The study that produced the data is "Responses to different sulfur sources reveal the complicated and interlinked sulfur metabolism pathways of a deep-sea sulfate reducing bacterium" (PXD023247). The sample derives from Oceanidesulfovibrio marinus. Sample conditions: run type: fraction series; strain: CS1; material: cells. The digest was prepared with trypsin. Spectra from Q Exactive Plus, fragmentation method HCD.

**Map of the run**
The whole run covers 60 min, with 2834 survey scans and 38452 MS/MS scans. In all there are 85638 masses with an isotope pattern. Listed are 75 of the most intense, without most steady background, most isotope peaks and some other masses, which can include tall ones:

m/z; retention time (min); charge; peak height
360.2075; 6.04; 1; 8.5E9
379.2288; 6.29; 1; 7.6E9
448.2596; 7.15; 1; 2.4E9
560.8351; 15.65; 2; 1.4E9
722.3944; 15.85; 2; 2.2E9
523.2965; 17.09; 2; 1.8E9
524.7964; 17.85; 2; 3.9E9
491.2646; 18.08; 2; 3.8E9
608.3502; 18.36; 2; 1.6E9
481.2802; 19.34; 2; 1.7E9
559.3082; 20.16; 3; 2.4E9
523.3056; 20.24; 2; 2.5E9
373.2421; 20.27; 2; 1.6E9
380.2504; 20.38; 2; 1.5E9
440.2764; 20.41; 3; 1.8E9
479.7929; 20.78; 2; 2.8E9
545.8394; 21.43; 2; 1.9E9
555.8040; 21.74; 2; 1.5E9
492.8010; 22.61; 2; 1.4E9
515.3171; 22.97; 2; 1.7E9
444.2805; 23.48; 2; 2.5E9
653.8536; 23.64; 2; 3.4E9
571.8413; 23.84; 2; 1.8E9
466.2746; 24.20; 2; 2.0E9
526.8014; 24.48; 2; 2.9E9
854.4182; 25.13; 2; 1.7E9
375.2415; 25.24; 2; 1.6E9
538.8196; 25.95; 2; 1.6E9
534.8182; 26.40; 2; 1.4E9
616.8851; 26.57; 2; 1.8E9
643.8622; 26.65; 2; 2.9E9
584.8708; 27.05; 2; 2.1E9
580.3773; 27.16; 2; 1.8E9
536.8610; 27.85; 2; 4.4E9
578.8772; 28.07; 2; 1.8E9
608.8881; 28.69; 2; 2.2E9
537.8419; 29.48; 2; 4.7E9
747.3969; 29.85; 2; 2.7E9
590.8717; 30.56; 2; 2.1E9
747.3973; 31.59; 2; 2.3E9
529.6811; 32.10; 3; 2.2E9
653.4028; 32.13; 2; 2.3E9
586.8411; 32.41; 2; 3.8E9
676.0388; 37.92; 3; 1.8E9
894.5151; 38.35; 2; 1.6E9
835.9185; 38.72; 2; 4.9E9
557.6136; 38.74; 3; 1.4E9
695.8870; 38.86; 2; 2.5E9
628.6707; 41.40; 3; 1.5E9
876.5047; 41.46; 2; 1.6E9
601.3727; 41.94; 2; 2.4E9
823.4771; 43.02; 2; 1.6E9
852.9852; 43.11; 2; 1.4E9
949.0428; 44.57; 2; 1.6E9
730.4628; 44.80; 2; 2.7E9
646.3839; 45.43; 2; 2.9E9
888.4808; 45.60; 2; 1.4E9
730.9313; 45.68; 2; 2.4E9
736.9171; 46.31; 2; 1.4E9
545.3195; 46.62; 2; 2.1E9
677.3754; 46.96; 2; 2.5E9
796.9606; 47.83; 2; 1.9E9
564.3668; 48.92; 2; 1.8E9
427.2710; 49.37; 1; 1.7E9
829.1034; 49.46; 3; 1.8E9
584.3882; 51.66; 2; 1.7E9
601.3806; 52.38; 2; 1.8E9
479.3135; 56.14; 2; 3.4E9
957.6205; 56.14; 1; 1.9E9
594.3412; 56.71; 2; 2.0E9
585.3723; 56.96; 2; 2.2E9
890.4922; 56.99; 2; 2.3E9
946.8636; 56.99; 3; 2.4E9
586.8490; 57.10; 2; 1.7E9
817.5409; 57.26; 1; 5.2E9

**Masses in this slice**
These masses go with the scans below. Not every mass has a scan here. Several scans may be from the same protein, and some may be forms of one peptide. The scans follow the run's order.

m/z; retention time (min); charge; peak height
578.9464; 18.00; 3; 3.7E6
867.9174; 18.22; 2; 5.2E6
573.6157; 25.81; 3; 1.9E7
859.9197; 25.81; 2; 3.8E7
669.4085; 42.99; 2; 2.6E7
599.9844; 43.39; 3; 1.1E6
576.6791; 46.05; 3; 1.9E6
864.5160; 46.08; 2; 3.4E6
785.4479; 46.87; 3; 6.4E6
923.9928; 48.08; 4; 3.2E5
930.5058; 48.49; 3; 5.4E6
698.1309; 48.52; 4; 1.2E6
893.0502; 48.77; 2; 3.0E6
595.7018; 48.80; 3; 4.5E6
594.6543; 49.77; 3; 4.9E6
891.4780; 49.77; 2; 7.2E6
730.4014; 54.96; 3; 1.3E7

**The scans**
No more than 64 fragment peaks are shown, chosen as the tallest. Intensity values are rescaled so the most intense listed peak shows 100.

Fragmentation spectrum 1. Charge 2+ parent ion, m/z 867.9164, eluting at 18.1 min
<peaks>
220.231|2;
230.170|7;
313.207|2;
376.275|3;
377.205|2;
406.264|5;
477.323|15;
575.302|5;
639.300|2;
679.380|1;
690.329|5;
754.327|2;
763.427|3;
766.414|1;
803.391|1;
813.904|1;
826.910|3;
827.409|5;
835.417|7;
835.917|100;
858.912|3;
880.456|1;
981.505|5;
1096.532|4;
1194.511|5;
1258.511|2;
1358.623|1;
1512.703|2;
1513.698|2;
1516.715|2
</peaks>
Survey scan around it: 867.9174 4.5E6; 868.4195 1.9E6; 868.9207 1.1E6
Ranked matches:
1. [TMT6plex]-M[Oxidation]FDDTNSSDTK[TMT6plex] (confidence 0.99)
Identified fragments:
m/z 376.275: y1
m/z 477.323: y2
m/z 679.380: y4
m/z 766.414: y5
m/z 880.456: y6
m/z 981.505: y7
m/z 1096.532: y8
m/z 1358.623: y10
m/z 377.205: b1
m/z 639.300: b3
m/z 754.327: b4
m/z 1258.511: b9
m/z 575.302: b3-CH4SO
m/z 690.329: b4-CH4SO
m/z 1194.511: b9-CH4SO
m/z 835.917: precursor-CH4SO^2
m/z 858.912: precursor-H2O^2
m/z 230.170: intact tag

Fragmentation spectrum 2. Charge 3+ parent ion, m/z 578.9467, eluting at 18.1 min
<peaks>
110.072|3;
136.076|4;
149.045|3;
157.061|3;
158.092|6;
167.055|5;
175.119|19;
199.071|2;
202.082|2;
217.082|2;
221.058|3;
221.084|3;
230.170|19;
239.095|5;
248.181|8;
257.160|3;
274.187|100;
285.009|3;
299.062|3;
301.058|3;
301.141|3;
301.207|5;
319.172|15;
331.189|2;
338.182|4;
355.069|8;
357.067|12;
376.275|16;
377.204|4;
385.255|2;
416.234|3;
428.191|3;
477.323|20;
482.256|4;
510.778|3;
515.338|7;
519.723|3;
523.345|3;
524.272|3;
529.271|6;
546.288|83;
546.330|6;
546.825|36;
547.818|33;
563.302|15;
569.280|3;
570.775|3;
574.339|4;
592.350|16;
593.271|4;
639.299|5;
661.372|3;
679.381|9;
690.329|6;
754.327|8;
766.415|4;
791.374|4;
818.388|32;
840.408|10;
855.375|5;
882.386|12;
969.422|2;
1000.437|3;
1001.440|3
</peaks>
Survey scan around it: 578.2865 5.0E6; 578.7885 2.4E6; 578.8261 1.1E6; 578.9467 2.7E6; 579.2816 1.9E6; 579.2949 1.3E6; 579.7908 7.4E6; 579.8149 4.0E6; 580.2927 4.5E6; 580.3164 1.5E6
Same neutral mass as scan 1, at another charge and at about the same time. Recurring here: scan 1's b1, b3, b4, y1, y2, y4 and y5.
Ranked matches:
1. [TMT6plex]-M[Oxidation]FDDTNSSDTK[TMT6plex] (confidence 0.99)
Identified fragments:
m/z 376.275: y1
m/z 477.323: y2
m/z 592.350: y3
m/z 679.381: y4
m/z 766.415: y5
m/z 377.204: b1
m/z 524.272: b2
m/z 639.299: b3
m/z 754.327: b4
m/z 855.375: b5
m/z 969.422: b6
m/z 574.339: y3-H2O
m/z 661.372: y4-H2O
m/z 331.189: y4-H2O^2
m/z 690.329: b4-CH4SO
m/z 791.374: b5-CH4SO
m/z 230.170: intact tag

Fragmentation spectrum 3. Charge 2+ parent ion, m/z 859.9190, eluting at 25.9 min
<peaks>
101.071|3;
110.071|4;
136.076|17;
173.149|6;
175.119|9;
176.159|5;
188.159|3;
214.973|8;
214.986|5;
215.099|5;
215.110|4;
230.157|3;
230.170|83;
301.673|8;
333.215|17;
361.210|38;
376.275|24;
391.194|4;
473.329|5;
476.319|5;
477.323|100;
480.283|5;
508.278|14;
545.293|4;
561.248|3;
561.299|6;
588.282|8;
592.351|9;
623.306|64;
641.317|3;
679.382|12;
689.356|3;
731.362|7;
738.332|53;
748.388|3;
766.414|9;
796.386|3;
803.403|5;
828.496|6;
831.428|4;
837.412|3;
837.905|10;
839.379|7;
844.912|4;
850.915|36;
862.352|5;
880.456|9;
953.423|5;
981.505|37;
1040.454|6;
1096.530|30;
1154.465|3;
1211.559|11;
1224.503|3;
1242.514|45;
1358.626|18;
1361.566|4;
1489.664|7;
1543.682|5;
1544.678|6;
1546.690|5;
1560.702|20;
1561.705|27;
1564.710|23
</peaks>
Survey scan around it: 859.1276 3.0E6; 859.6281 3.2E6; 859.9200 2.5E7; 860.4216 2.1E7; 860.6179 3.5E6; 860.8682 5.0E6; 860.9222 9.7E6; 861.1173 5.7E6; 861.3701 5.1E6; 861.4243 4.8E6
Compared with scan 1, this peptide measures about 15.99 Da lighter. Recurring here: scan 1's y1, y2, y4, y5, y6, y7, y8 and y10. Moved by the same mass: that scan's b1 to 361.210, b3 to 623.306, b4 to 738.332, b9 to 1242.514.
Ranked matches:
1. [TMT6plex]-MFDDTNSSDTK[TMT6plex] (confidence 0.99)
Identified fragments:
m/z 376.275: y1
m/z 477.323: y2
m/z 592.351: y3
m/z 679.382: y4
m/z 766.414: y5
m/z 880.456: y6
m/z 981.505: y7
m/z 1096.530: y8
m/z 1211.559: y9
m/z 1358.626: y10
m/z 361.210: b1
m/z 508.278: b2
m/z 623.306: b3
m/z 738.332: b4
m/z 839.379: b5
m/z 953.423: b6
m/z 1040.454: b7
m/z 1242.514: b9
m/z 1224.503: b9-H2O
m/z 333.215: a1
m/z 480.283: a2
m/z 850.915: precursor-H2O^2
m/z 230.170: intact tag

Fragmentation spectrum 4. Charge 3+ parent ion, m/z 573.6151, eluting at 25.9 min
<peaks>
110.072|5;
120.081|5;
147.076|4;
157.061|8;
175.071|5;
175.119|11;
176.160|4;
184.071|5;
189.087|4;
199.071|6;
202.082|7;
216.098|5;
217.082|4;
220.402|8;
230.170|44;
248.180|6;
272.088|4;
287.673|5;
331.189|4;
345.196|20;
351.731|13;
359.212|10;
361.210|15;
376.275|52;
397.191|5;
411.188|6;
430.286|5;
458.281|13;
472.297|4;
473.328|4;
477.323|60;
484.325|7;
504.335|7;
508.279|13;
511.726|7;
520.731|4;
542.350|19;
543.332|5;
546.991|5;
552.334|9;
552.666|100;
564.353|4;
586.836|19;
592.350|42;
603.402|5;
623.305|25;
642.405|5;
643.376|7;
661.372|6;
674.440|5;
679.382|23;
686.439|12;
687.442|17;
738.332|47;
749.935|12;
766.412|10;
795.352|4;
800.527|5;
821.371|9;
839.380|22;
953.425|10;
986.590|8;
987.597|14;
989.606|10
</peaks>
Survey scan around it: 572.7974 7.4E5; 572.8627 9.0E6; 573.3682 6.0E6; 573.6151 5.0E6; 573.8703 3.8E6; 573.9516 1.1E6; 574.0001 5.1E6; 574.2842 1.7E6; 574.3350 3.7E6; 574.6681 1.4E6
The same neutral mass as scan 3, at another charge and at about the same time. The peaks in common include that scan's b4, b5, b6, y1, y2, y3, y4 and y5.
Ranked matches:
1. [TMT6plex]-MFDDTNSSDTK[TMT6plex] (confidence 0.99)
Identified fragments:
m/z 376.275: y1
m/z 477.323: y2
m/z 592.350: y3
m/z 679.382: y4
m/z 766.412: y5
m/z 361.210: b1
m/z 508.279: b2
m/z 623.305: b3
m/z 738.332: b4
m/z 839.380: b5
m/z 953.425: b6
m/z 287.673: y3-H2O^2
m/z 661.372: y4-H2O
m/z 331.189: y4-H2O^2
m/z 821.371: b5-H2O
m/z 147.076: SS-CO internal
m/z 157.061: SS-H2O internal
m/z 175.071: SS internal
m/z 184.071: NS-H2O internal
m/z 189.087: DT-CO internal
m/z 199.071: DT-H2O internal
m/z 202.082: NS internal
m/z 216.098: TN internal
m/z 217.082: DT internal
m/z 120.081: immonium F
m/z 230.170: intact tag
Likely interfering peptide: [TMT6plex]-ELAVGAK[TMT6plex], charge 2, m/z 573.37; its peaks: b2 472.297, y3 504.335, b3 543.332, y4 603.402, b4 642.405, y5 674.440

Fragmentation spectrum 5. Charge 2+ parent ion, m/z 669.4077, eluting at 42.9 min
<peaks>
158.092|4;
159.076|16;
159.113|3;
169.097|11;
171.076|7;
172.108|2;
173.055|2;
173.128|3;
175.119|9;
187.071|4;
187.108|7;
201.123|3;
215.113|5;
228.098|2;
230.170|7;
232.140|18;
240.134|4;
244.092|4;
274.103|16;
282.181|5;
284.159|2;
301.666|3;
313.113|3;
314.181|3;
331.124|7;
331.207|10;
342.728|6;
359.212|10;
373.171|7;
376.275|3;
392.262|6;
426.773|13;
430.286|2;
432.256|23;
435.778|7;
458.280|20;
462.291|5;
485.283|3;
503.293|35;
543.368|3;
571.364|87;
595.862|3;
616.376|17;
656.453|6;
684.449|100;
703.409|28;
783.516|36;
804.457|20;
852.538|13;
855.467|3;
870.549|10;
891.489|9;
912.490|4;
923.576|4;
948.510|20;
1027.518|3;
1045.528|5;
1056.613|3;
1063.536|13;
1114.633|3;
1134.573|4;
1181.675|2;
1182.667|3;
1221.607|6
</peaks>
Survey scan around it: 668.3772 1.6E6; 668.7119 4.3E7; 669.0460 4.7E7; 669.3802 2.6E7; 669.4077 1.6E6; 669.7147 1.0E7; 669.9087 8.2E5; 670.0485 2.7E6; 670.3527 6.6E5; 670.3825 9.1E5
Ranked matches:
1. [TMT6plex]-ELLETFK[TMT6plex] (confidence 0.40)
2. [TMT6plex]-TFRSLSAVAR selected as M+1 (confidence 0.10)
Another sequence also explains some of the peaks.
Identified fragments for the first candidate:
m/z 376.275: y1
m/z 359.212: b1
m/z 230.170: intact tag
Likely interfering peptide: [TMT6plex]-EVLIVSADGSTSLATVGR, charge 3, m/z 668.71; its peaks: y1 175.119, y2 232.140, y3 331.207, y4 432.256, b2 458.280, y5 503.293, b3 571.364, y6 616.376, b4 684.449, y7 703.409, b5 783.516, y8 804.457, b6 870.549, y9 891.489, y10 948.510, b8 1056.613, y11 1063.536, y12 1134.573, y13 1221.607

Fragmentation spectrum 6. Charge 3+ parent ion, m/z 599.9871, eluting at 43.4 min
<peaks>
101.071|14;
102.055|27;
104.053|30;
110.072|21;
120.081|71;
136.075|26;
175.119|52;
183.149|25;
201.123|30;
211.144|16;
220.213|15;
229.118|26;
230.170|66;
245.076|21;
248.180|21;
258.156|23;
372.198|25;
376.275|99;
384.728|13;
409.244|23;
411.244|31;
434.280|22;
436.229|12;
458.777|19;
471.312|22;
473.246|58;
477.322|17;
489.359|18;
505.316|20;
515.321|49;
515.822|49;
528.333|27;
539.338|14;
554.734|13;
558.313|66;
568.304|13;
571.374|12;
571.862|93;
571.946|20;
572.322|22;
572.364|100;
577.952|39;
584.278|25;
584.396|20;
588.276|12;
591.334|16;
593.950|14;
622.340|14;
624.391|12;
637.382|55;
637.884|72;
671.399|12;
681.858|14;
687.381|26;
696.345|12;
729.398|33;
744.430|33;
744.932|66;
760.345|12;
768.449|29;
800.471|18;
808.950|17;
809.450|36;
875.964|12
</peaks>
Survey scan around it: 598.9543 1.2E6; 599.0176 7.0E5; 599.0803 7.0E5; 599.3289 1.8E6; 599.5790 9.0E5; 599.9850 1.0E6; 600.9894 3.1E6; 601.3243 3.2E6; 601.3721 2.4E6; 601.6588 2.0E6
Ranked matches:
1. [TMT6plex]-LAAEDPVIFM[Oxidation]YQR (confidence 0.90)
Identified fragments:
m/z 175.119: y1
m/z 760.345: y5
m/z 729.398: b5
m/z 696.345: y5-CH4SO
m/z 584.278: y9-NH3^2
m/z 101.071: immonium Q
m/z 102.055: immonium E
m/z 104.053: immonium M
m/z 120.081: immonium F
m/z 136.075: immonium Y
m/z 230.170: intact tag

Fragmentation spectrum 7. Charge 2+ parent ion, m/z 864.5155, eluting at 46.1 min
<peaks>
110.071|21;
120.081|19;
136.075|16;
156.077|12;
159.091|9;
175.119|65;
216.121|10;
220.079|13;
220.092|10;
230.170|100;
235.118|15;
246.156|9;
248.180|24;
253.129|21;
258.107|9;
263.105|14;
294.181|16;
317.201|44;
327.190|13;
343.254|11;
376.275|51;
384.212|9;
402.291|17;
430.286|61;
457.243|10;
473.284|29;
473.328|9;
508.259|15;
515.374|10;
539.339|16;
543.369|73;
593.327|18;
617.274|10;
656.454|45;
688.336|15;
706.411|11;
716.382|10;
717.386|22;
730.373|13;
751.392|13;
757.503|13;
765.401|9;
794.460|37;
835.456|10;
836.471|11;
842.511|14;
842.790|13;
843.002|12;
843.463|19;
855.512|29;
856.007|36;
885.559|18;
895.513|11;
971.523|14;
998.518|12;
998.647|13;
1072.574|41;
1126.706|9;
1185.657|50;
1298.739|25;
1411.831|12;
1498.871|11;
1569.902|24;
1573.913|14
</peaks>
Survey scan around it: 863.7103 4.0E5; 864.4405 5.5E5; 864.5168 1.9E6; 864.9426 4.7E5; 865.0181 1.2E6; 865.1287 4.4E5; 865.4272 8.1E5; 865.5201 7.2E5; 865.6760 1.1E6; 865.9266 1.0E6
Ranked matches:
1. [TMT6plex]-SLIITQLQEQVAR (confidence 0.99)
Identified fragments:
m/z 175.119: y1
m/z 246.156: y2
m/z 473.284: y4
m/z 843.463: y7
m/z 971.523: y8
m/z 1072.574: y9
m/z 1185.657: y10
m/z 593.327: y10^2
m/z 1298.739: y11
m/z 1411.831: y12
m/z 706.411: y12^2
m/z 317.201: b1
m/z 430.286: b2
m/z 543.369: b3
m/z 656.454: b4
m/z 757.503: b5
m/z 885.559: b6
m/z 998.647: b7
m/z 1126.706: b8
m/z 402.291: a2
m/z 515.374: a3
m/z 855.512: precursor-H2O^2
m/z 856.007: precursor-NH3^2
m/z 258.107: QE internal
m/z 230.170: intact tag

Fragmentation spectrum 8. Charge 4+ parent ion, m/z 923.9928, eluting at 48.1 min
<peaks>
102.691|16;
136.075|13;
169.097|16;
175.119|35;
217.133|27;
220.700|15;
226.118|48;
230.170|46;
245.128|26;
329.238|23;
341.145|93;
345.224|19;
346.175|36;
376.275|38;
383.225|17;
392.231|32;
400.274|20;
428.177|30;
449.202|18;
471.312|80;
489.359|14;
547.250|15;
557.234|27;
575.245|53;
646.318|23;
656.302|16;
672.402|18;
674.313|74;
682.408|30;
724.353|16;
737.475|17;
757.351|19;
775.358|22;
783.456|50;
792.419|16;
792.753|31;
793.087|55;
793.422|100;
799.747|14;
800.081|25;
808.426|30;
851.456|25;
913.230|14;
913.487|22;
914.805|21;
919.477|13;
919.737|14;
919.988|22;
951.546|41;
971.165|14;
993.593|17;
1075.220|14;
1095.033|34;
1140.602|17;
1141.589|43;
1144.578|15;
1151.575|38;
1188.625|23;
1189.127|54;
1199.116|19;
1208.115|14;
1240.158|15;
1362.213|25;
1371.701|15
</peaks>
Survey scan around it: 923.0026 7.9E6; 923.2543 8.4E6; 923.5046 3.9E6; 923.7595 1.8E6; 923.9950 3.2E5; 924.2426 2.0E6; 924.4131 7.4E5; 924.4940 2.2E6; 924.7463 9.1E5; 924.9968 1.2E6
Ranked matches: unidentified

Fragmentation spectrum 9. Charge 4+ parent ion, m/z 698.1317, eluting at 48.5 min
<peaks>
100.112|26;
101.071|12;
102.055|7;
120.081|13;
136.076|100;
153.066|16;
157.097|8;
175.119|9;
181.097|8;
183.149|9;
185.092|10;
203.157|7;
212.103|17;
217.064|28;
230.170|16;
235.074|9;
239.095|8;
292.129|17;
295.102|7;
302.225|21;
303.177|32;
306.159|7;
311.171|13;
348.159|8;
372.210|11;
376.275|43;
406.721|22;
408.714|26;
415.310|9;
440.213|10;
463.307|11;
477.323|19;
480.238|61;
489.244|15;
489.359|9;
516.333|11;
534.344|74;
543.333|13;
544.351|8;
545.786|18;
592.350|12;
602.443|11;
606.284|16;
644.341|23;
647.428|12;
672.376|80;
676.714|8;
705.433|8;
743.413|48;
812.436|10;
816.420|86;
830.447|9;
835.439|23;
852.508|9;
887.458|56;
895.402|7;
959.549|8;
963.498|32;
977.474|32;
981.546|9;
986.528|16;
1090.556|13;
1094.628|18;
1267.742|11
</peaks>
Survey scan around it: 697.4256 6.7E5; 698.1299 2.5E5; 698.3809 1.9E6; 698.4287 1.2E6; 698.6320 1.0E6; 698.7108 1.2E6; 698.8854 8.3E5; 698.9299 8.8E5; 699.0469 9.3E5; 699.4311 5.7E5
Ranked matches:
1. [TMT6plex]-LEAEYQPSPNVELLDGGTLGTK[TMT6plex] (confidence 0.90)
Identified fragments:
m/z 376.275: y1
m/z 477.323: y2
m/z 534.344: y3
m/z 647.428: y4
m/z 543.333: b3
m/z 672.376: b4
m/z 835.439: b5
m/z 963.498: b6
m/z 516.333: y3-H2O
m/z 311.171: PNV internal
m/z 440.213: PNVE internal
m/z 101.071: immonium Q
m/z 102.055: immonium E
m/z 136.076: immonium Y
m/z 230.170: intact tag

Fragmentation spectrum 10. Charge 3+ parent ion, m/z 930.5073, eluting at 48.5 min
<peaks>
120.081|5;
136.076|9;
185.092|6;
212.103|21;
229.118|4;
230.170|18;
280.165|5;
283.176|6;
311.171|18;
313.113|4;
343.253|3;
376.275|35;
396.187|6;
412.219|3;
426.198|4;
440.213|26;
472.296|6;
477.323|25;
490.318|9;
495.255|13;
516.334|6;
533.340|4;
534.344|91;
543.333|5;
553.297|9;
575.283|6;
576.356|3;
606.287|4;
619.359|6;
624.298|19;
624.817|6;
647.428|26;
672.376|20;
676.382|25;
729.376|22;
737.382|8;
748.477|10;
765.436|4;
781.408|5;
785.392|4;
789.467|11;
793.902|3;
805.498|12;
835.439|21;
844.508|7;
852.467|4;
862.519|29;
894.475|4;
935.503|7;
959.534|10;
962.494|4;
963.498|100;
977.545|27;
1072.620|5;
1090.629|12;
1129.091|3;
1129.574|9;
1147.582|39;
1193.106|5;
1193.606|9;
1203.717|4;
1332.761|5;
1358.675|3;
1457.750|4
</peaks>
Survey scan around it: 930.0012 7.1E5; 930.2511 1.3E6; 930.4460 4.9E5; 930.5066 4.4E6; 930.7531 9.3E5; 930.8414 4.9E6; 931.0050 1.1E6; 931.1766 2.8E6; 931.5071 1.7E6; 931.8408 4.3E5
The same neutral mass as scan 9, at another charge and at about the same time. Shared peaks include that scan's b3, b4, b5, b6, y1, y2, y3 and y4.
Ranked matches:
1. [TMT6plex]-LEAEYQPSPNVELLDGGTLGTK[TMT6plex] (confidence 0.99)
Identified fragments:
m/z 376.275: y1
m/z 477.323: y2
m/z 534.344: y3
m/z 647.428: y4
m/z 748.477: y5
m/z 805.498: y6
m/z 862.519: y7
m/z 977.545: y8
m/z 1090.629: y9
m/z 1203.717: y10
m/z 1332.761: y11
m/z 343.253: b1
m/z 472.296: b2
m/z 543.333: b3
m/z 672.376: b4
m/z 835.439: b5
m/z 963.498: b6
m/z 1147.582: b8
m/z 1358.675: b10
m/z 1457.750: b11
m/z 516.334: y3-H2O
m/z 844.508: y7-H2O
m/z 959.534: y8-H2O
m/z 1072.620: y9-H2O
m/z 1129.574: b8-H2O
m/z 935.503: a6
m/z 185.092: PS internal
m/z 212.103: PN internal
m/z 229.118: VE internal
m/z 311.171: PNV internal
m/z 396.187: PSPN internal
m/z 440.213: PNVE internal
m/z 495.255: PSPNV internal
m/z 553.297: PNVEL internal
m/z 624.298: PSPNVE internal
m/z 136.076: immonium Y
m/z 230.170: intact tag

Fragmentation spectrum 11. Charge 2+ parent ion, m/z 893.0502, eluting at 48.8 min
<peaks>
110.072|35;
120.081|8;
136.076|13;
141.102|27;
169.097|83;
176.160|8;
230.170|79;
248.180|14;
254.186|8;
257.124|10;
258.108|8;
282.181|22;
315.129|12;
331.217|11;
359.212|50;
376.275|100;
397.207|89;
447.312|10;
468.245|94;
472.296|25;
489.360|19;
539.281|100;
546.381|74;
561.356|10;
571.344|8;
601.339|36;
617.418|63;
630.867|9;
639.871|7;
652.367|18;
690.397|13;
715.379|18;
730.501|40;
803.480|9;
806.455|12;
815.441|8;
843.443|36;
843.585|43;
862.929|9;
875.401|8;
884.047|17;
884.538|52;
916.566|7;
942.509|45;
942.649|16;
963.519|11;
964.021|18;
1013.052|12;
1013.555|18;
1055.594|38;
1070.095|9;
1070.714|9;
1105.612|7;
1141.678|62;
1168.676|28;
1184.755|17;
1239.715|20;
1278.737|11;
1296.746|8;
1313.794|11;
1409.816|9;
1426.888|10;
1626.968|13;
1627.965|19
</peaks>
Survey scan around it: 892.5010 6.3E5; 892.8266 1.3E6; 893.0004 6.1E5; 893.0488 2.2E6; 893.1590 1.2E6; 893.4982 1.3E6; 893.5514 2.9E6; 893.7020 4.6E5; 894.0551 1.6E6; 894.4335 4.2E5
Ranked matches:
1. [TMT6plex]-ELENQVLLAGLK[TMT6plex] (confidence 0.99)
Identified fragments:
m/z 376.275: y1
m/z 489.360: y2
m/z 546.381: y3
m/z 617.418: y4
m/z 730.501: y5
m/z 843.585: y6
m/z 942.649: y7
m/z 1070.714: y8
m/z 1184.755: y9
m/z 1313.794: y10
m/z 1426.888: y11
m/z 359.212: b1
m/z 472.296: b2
m/z 601.339: b3
m/z 715.379: b4
m/z 843.443: b5
m/z 942.509: b6
m/z 1055.594: b7
m/z 1168.676: b8
m/z 1239.715: b9
m/z 1296.746: b10
m/z 1409.816: b11
m/z 331.217: a1
m/z 815.441: a5
m/z 884.047: precursor-H2O^2
m/z 884.538: precursor-NH3^2
m/z 230.170: intact tag

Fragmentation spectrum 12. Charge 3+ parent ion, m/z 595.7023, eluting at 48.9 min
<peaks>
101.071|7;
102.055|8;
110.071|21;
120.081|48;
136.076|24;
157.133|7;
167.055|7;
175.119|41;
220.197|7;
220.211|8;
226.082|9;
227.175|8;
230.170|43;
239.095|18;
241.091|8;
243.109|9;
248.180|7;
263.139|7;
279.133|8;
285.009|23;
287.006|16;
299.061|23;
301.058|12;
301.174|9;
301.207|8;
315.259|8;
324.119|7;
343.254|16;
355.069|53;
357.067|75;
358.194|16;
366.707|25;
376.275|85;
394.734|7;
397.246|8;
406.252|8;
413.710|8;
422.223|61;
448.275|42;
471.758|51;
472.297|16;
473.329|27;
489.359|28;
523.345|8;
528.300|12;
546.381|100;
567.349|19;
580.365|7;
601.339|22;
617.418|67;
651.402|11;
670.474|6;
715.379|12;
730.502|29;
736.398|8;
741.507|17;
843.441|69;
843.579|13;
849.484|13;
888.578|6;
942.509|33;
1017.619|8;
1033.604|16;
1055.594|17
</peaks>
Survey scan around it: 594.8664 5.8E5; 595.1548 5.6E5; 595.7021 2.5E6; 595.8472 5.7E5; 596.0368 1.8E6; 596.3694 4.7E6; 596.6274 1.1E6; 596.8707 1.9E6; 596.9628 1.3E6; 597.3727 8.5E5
Same neutral mass as scan 11, in a different charge state and at about the same time. The peaks in common include that scan's b6, b7, y1, y2, y3, y4, y5 and y6.
Ranked matches:
1. [TMT6plex]-ELENQVLLAGLK[TMT6plex] (confidence 0.95)
Identified fragments:
m/z 376.275: y1
m/z 489.359: y2
m/z 546.381: y3
m/z 617.418: y4
m/z 730.502: y5
m/z 843.579: y6
m/z 472.297: b2
m/z 601.339: b3
m/z 715.379: b4
m/z 843.441: b5
m/z 942.509: b6
m/z 1055.594: b7
m/z 101.071: immonium Q
m/z 102.055: immonium E
m/z 230.170: intact tag
Likely interfering peptide: [TMT6plex]-ILTIAFER, charge 2, m/z 596.37; its peaks: y1 175.119, b4 670.474, y6 736.398, b5 741.507, y7 849.484, b6 888.578, b7 1017.619

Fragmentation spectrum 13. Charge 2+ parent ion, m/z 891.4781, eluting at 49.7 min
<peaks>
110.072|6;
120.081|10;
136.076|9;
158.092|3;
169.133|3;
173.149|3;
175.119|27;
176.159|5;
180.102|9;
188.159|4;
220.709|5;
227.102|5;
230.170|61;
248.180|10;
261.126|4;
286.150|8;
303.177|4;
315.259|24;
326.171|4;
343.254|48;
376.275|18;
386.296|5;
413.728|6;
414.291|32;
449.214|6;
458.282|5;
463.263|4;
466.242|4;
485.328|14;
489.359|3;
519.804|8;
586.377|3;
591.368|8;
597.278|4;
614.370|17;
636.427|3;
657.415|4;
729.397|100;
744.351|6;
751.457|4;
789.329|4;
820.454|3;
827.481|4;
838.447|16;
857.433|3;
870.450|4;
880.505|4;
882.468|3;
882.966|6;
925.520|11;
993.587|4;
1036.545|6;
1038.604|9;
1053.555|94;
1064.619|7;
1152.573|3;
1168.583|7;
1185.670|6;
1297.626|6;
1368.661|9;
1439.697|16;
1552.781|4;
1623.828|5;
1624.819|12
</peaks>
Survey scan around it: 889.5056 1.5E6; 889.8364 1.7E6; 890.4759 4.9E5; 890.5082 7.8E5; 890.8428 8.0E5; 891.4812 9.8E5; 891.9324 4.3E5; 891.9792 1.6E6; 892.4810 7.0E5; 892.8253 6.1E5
Compared with scan 6, the neutral mass is about 16.00 Da lighter. Recurring here: scan 6's b5 and y1. Shifted by that mass: scan 6's y5 to 744.351.
Ranked matches:
1. [TMT6plex]-LAAEDPVIFMYQR (confidence 0.99)
Identified fragments:
m/z 175.119: y1
m/z 303.177: y2
m/z 466.242: y3
m/z 597.278: y4
m/z 744.351: y5
m/z 857.433: y6
m/z 1053.555: y8
m/z 1168.583: y9
m/z 1297.626: y10
m/z 1368.661: y11
m/z 1439.697: y12
m/z 343.254: b1
m/z 414.291: b2
m/z 485.328: b3
m/z 614.370: b4
m/z 729.397: b5
m/z 925.520: b7
m/z 1038.604: b8
m/z 1185.670: b9
m/z 158.092: y1-NH3
m/z 286.150: y2-NH3
m/z 449.214: y3-NH3
m/z 315.259: a1
m/z 386.296: a2
m/z 586.377: a4
m/z 882.468: precursor-H2O^2
m/z 882.966: precursor-NH3^2
m/z 120.081: immonium F
m/z 136.076: immonium Y
m/z 230.170: intact tag

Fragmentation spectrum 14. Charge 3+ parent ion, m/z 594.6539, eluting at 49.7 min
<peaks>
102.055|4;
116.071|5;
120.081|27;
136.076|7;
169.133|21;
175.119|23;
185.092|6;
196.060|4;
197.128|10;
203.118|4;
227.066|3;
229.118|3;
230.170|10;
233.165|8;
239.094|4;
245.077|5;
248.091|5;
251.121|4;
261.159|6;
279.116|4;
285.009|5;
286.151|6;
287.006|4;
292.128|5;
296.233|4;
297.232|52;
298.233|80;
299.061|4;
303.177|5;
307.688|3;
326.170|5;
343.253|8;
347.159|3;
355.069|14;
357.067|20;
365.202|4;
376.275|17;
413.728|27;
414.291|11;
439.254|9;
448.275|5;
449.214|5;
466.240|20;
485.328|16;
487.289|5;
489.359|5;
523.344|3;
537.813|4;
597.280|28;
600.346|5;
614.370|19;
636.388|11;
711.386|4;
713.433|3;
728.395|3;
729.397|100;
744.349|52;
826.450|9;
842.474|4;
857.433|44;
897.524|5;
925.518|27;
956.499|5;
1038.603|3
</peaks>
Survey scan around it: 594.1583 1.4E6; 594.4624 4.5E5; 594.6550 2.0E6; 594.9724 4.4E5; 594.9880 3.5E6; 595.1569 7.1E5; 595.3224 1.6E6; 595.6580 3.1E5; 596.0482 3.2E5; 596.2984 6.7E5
Same neutral mass as scan 13, at another charge and at about the same time. Recurring here: scan 13's b7, b8, y1, y2, y3, y4, y5 and y6.
Ranked matches:
1. [TMT6plex]-LAAEDPVIFMYQR (confidence 0.99)
Identified fragments:
m/z 175.119: y1
m/z 303.177: y2
m/z 466.240: y3
m/z 597.280: y4
m/z 744.349: y5
m/z 857.433: y6
m/z 956.499: y7
m/z 343.253: b1
m/z 414.291: b2
m/z 485.328: b3
m/z 614.370: b4
m/z 729.397: b5
m/z 826.450: b6
m/z 925.518: b7
m/z 1038.603: b8
m/z 286.151: y2-NH3
m/z 449.214: y3-NH3
m/z 711.386: b5-H2O
m/z 897.524: a7
m/z 169.133: PV-CO internal
m/z 197.128: PV internal
m/z 227.066: ED-H2O internal
m/z 233.165: IF-CO internal
m/z 245.077: ED internal
m/z 251.121: FM-CO internal
m/z 261.159: IF internal
m/z 279.116: FM internal
m/z 292.128: YQ internal
m/z 102.055: immonium E
m/z 120.081: immonium F
m/z 136.076: immonium Y
m/z 230.170: intact tag

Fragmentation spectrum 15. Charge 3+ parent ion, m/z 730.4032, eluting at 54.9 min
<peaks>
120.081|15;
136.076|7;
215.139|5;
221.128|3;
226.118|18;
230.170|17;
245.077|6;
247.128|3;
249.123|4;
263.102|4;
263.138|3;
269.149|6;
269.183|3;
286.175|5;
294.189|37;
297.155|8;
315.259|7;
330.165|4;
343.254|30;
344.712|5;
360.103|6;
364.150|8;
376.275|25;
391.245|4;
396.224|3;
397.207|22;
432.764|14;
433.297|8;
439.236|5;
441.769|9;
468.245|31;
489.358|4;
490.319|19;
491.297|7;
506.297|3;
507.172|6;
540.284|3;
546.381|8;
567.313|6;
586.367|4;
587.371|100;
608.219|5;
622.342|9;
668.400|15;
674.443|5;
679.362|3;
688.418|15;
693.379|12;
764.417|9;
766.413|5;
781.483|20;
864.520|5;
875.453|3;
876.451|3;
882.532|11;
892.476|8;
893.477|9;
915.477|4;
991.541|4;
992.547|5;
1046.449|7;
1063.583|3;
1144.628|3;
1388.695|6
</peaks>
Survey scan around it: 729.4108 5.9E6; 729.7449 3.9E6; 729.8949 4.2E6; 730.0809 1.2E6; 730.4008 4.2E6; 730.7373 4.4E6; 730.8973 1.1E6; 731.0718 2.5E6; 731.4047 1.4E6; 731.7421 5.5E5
Ranked matches:
1. [TMT6plex]-IPPMITFDEDLTPGGK[TMT6plex] (confidence 0.99)
Identified fragments:
m/z 376.275: y1
m/z 433.297: y2
m/z 490.319: y3
m/z 587.371: y4
m/z 294.189: y4^2
m/z 688.418: y5
m/z 344.712: y5^2
m/z 875.453: y14^2
m/z 343.254: b1
m/z 668.400: b4
m/z 781.483: b5
m/z 882.532: b6
m/z 1144.628: b8
m/z 1388.695: b10
m/z 864.520: b6-H2O
m/z 315.259: a1
m/z 215.139: IT internal
m/z 221.128: TF-CO internal
m/z 245.077: DE internal
m/z 249.123: TF internal
m/z 263.102: FD internal
m/z 330.165: DLT internal
m/z 360.103: DED internal
m/z 364.150: TFD internal
m/z 439.236: PPMI internal
m/z 507.172: FDED internal
m/z 540.284: PPMIT internal
m/z 120.081: immonium F
m/z 230.170: intact tag

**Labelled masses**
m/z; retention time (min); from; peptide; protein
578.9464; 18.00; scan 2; [TMT6plex]-M[Oxidation]FDDTNSSDTK[TMT6plex]; hybD
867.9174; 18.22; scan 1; [TMT6plex]-M[Oxidation]FDDTNSSDTK[TMT6plex]; hybD
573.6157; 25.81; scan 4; [TMT6plex]-MFDDTNSSDTK[TMT6plex]; hybD
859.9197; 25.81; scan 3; [TMT6plex]-MFDDTNSSDTK[TMT6plex]; hybD
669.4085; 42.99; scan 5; [TMT6plex]-ELLETFK[TMT6plex] (only a guess); PAS domain-containing protein (A0ABX6NEG6), if the peptide is right
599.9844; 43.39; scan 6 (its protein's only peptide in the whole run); [TMT6plex]-LAAEDPVIFM[Oxidation]YQR; Uncharacterized protein (A0A6P1ZMY7) (rests on one peptide)
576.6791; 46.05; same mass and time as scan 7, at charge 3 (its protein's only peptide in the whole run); [TMT6plex]-SLIITQLQEQVAR; histidine kinase (A0ABX6NCD1) (rests on one peptide)
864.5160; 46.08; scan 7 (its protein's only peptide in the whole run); [TMT6plex]-SLIITQLQEQVAR; histidine kinase (A0ABX6NCD1) (rests on one peptide)
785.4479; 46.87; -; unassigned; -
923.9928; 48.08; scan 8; unassigned; -
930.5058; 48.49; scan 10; [TMT6plex]-LEAEYQPSPNVELLDGGTLGTK[TMT6plex]; hybD
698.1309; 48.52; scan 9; [TMT6plex]-LEAEYQPSPNVELLDGGTLGTK[TMT6plex]; hybD
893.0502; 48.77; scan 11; [TMT6plex]-ELENQVLLAGLK[TMT6plex]; PAS domain-containing protein (A0ABX6NEG6)
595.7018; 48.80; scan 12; [TMT6plex]-ELENQVLLAGLK[TMT6plex]; PAS domain-containing protein (A0ABX6NEG6)
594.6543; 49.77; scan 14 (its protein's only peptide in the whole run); [TMT6plex]-LAAEDPVIFMYQR; Uncharacterized protein (A0A6P1ZMY7) (rests on one peptide)
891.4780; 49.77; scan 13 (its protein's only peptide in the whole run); [TMT6plex]-LAAEDPVIFMYQR; Uncharacterized protein (A0A6P1ZMY7) (rests on one peptide)
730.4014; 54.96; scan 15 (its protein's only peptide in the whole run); [TMT6plex]-IPPMITFDEDLTPGGK[TMT6plex]; Probable membrane transporter protein (A0A6P1ZB08) (rests on one peptide)

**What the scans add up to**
- Scans 1, 2, 3, 4, 9 and 10: 2 peptides of HyaD/HybD family hydrogenase maturation endopeptidase (hybD, A0A6P1ZK69). These scans cover residues 1-11 and 35-56 of its 169 residues.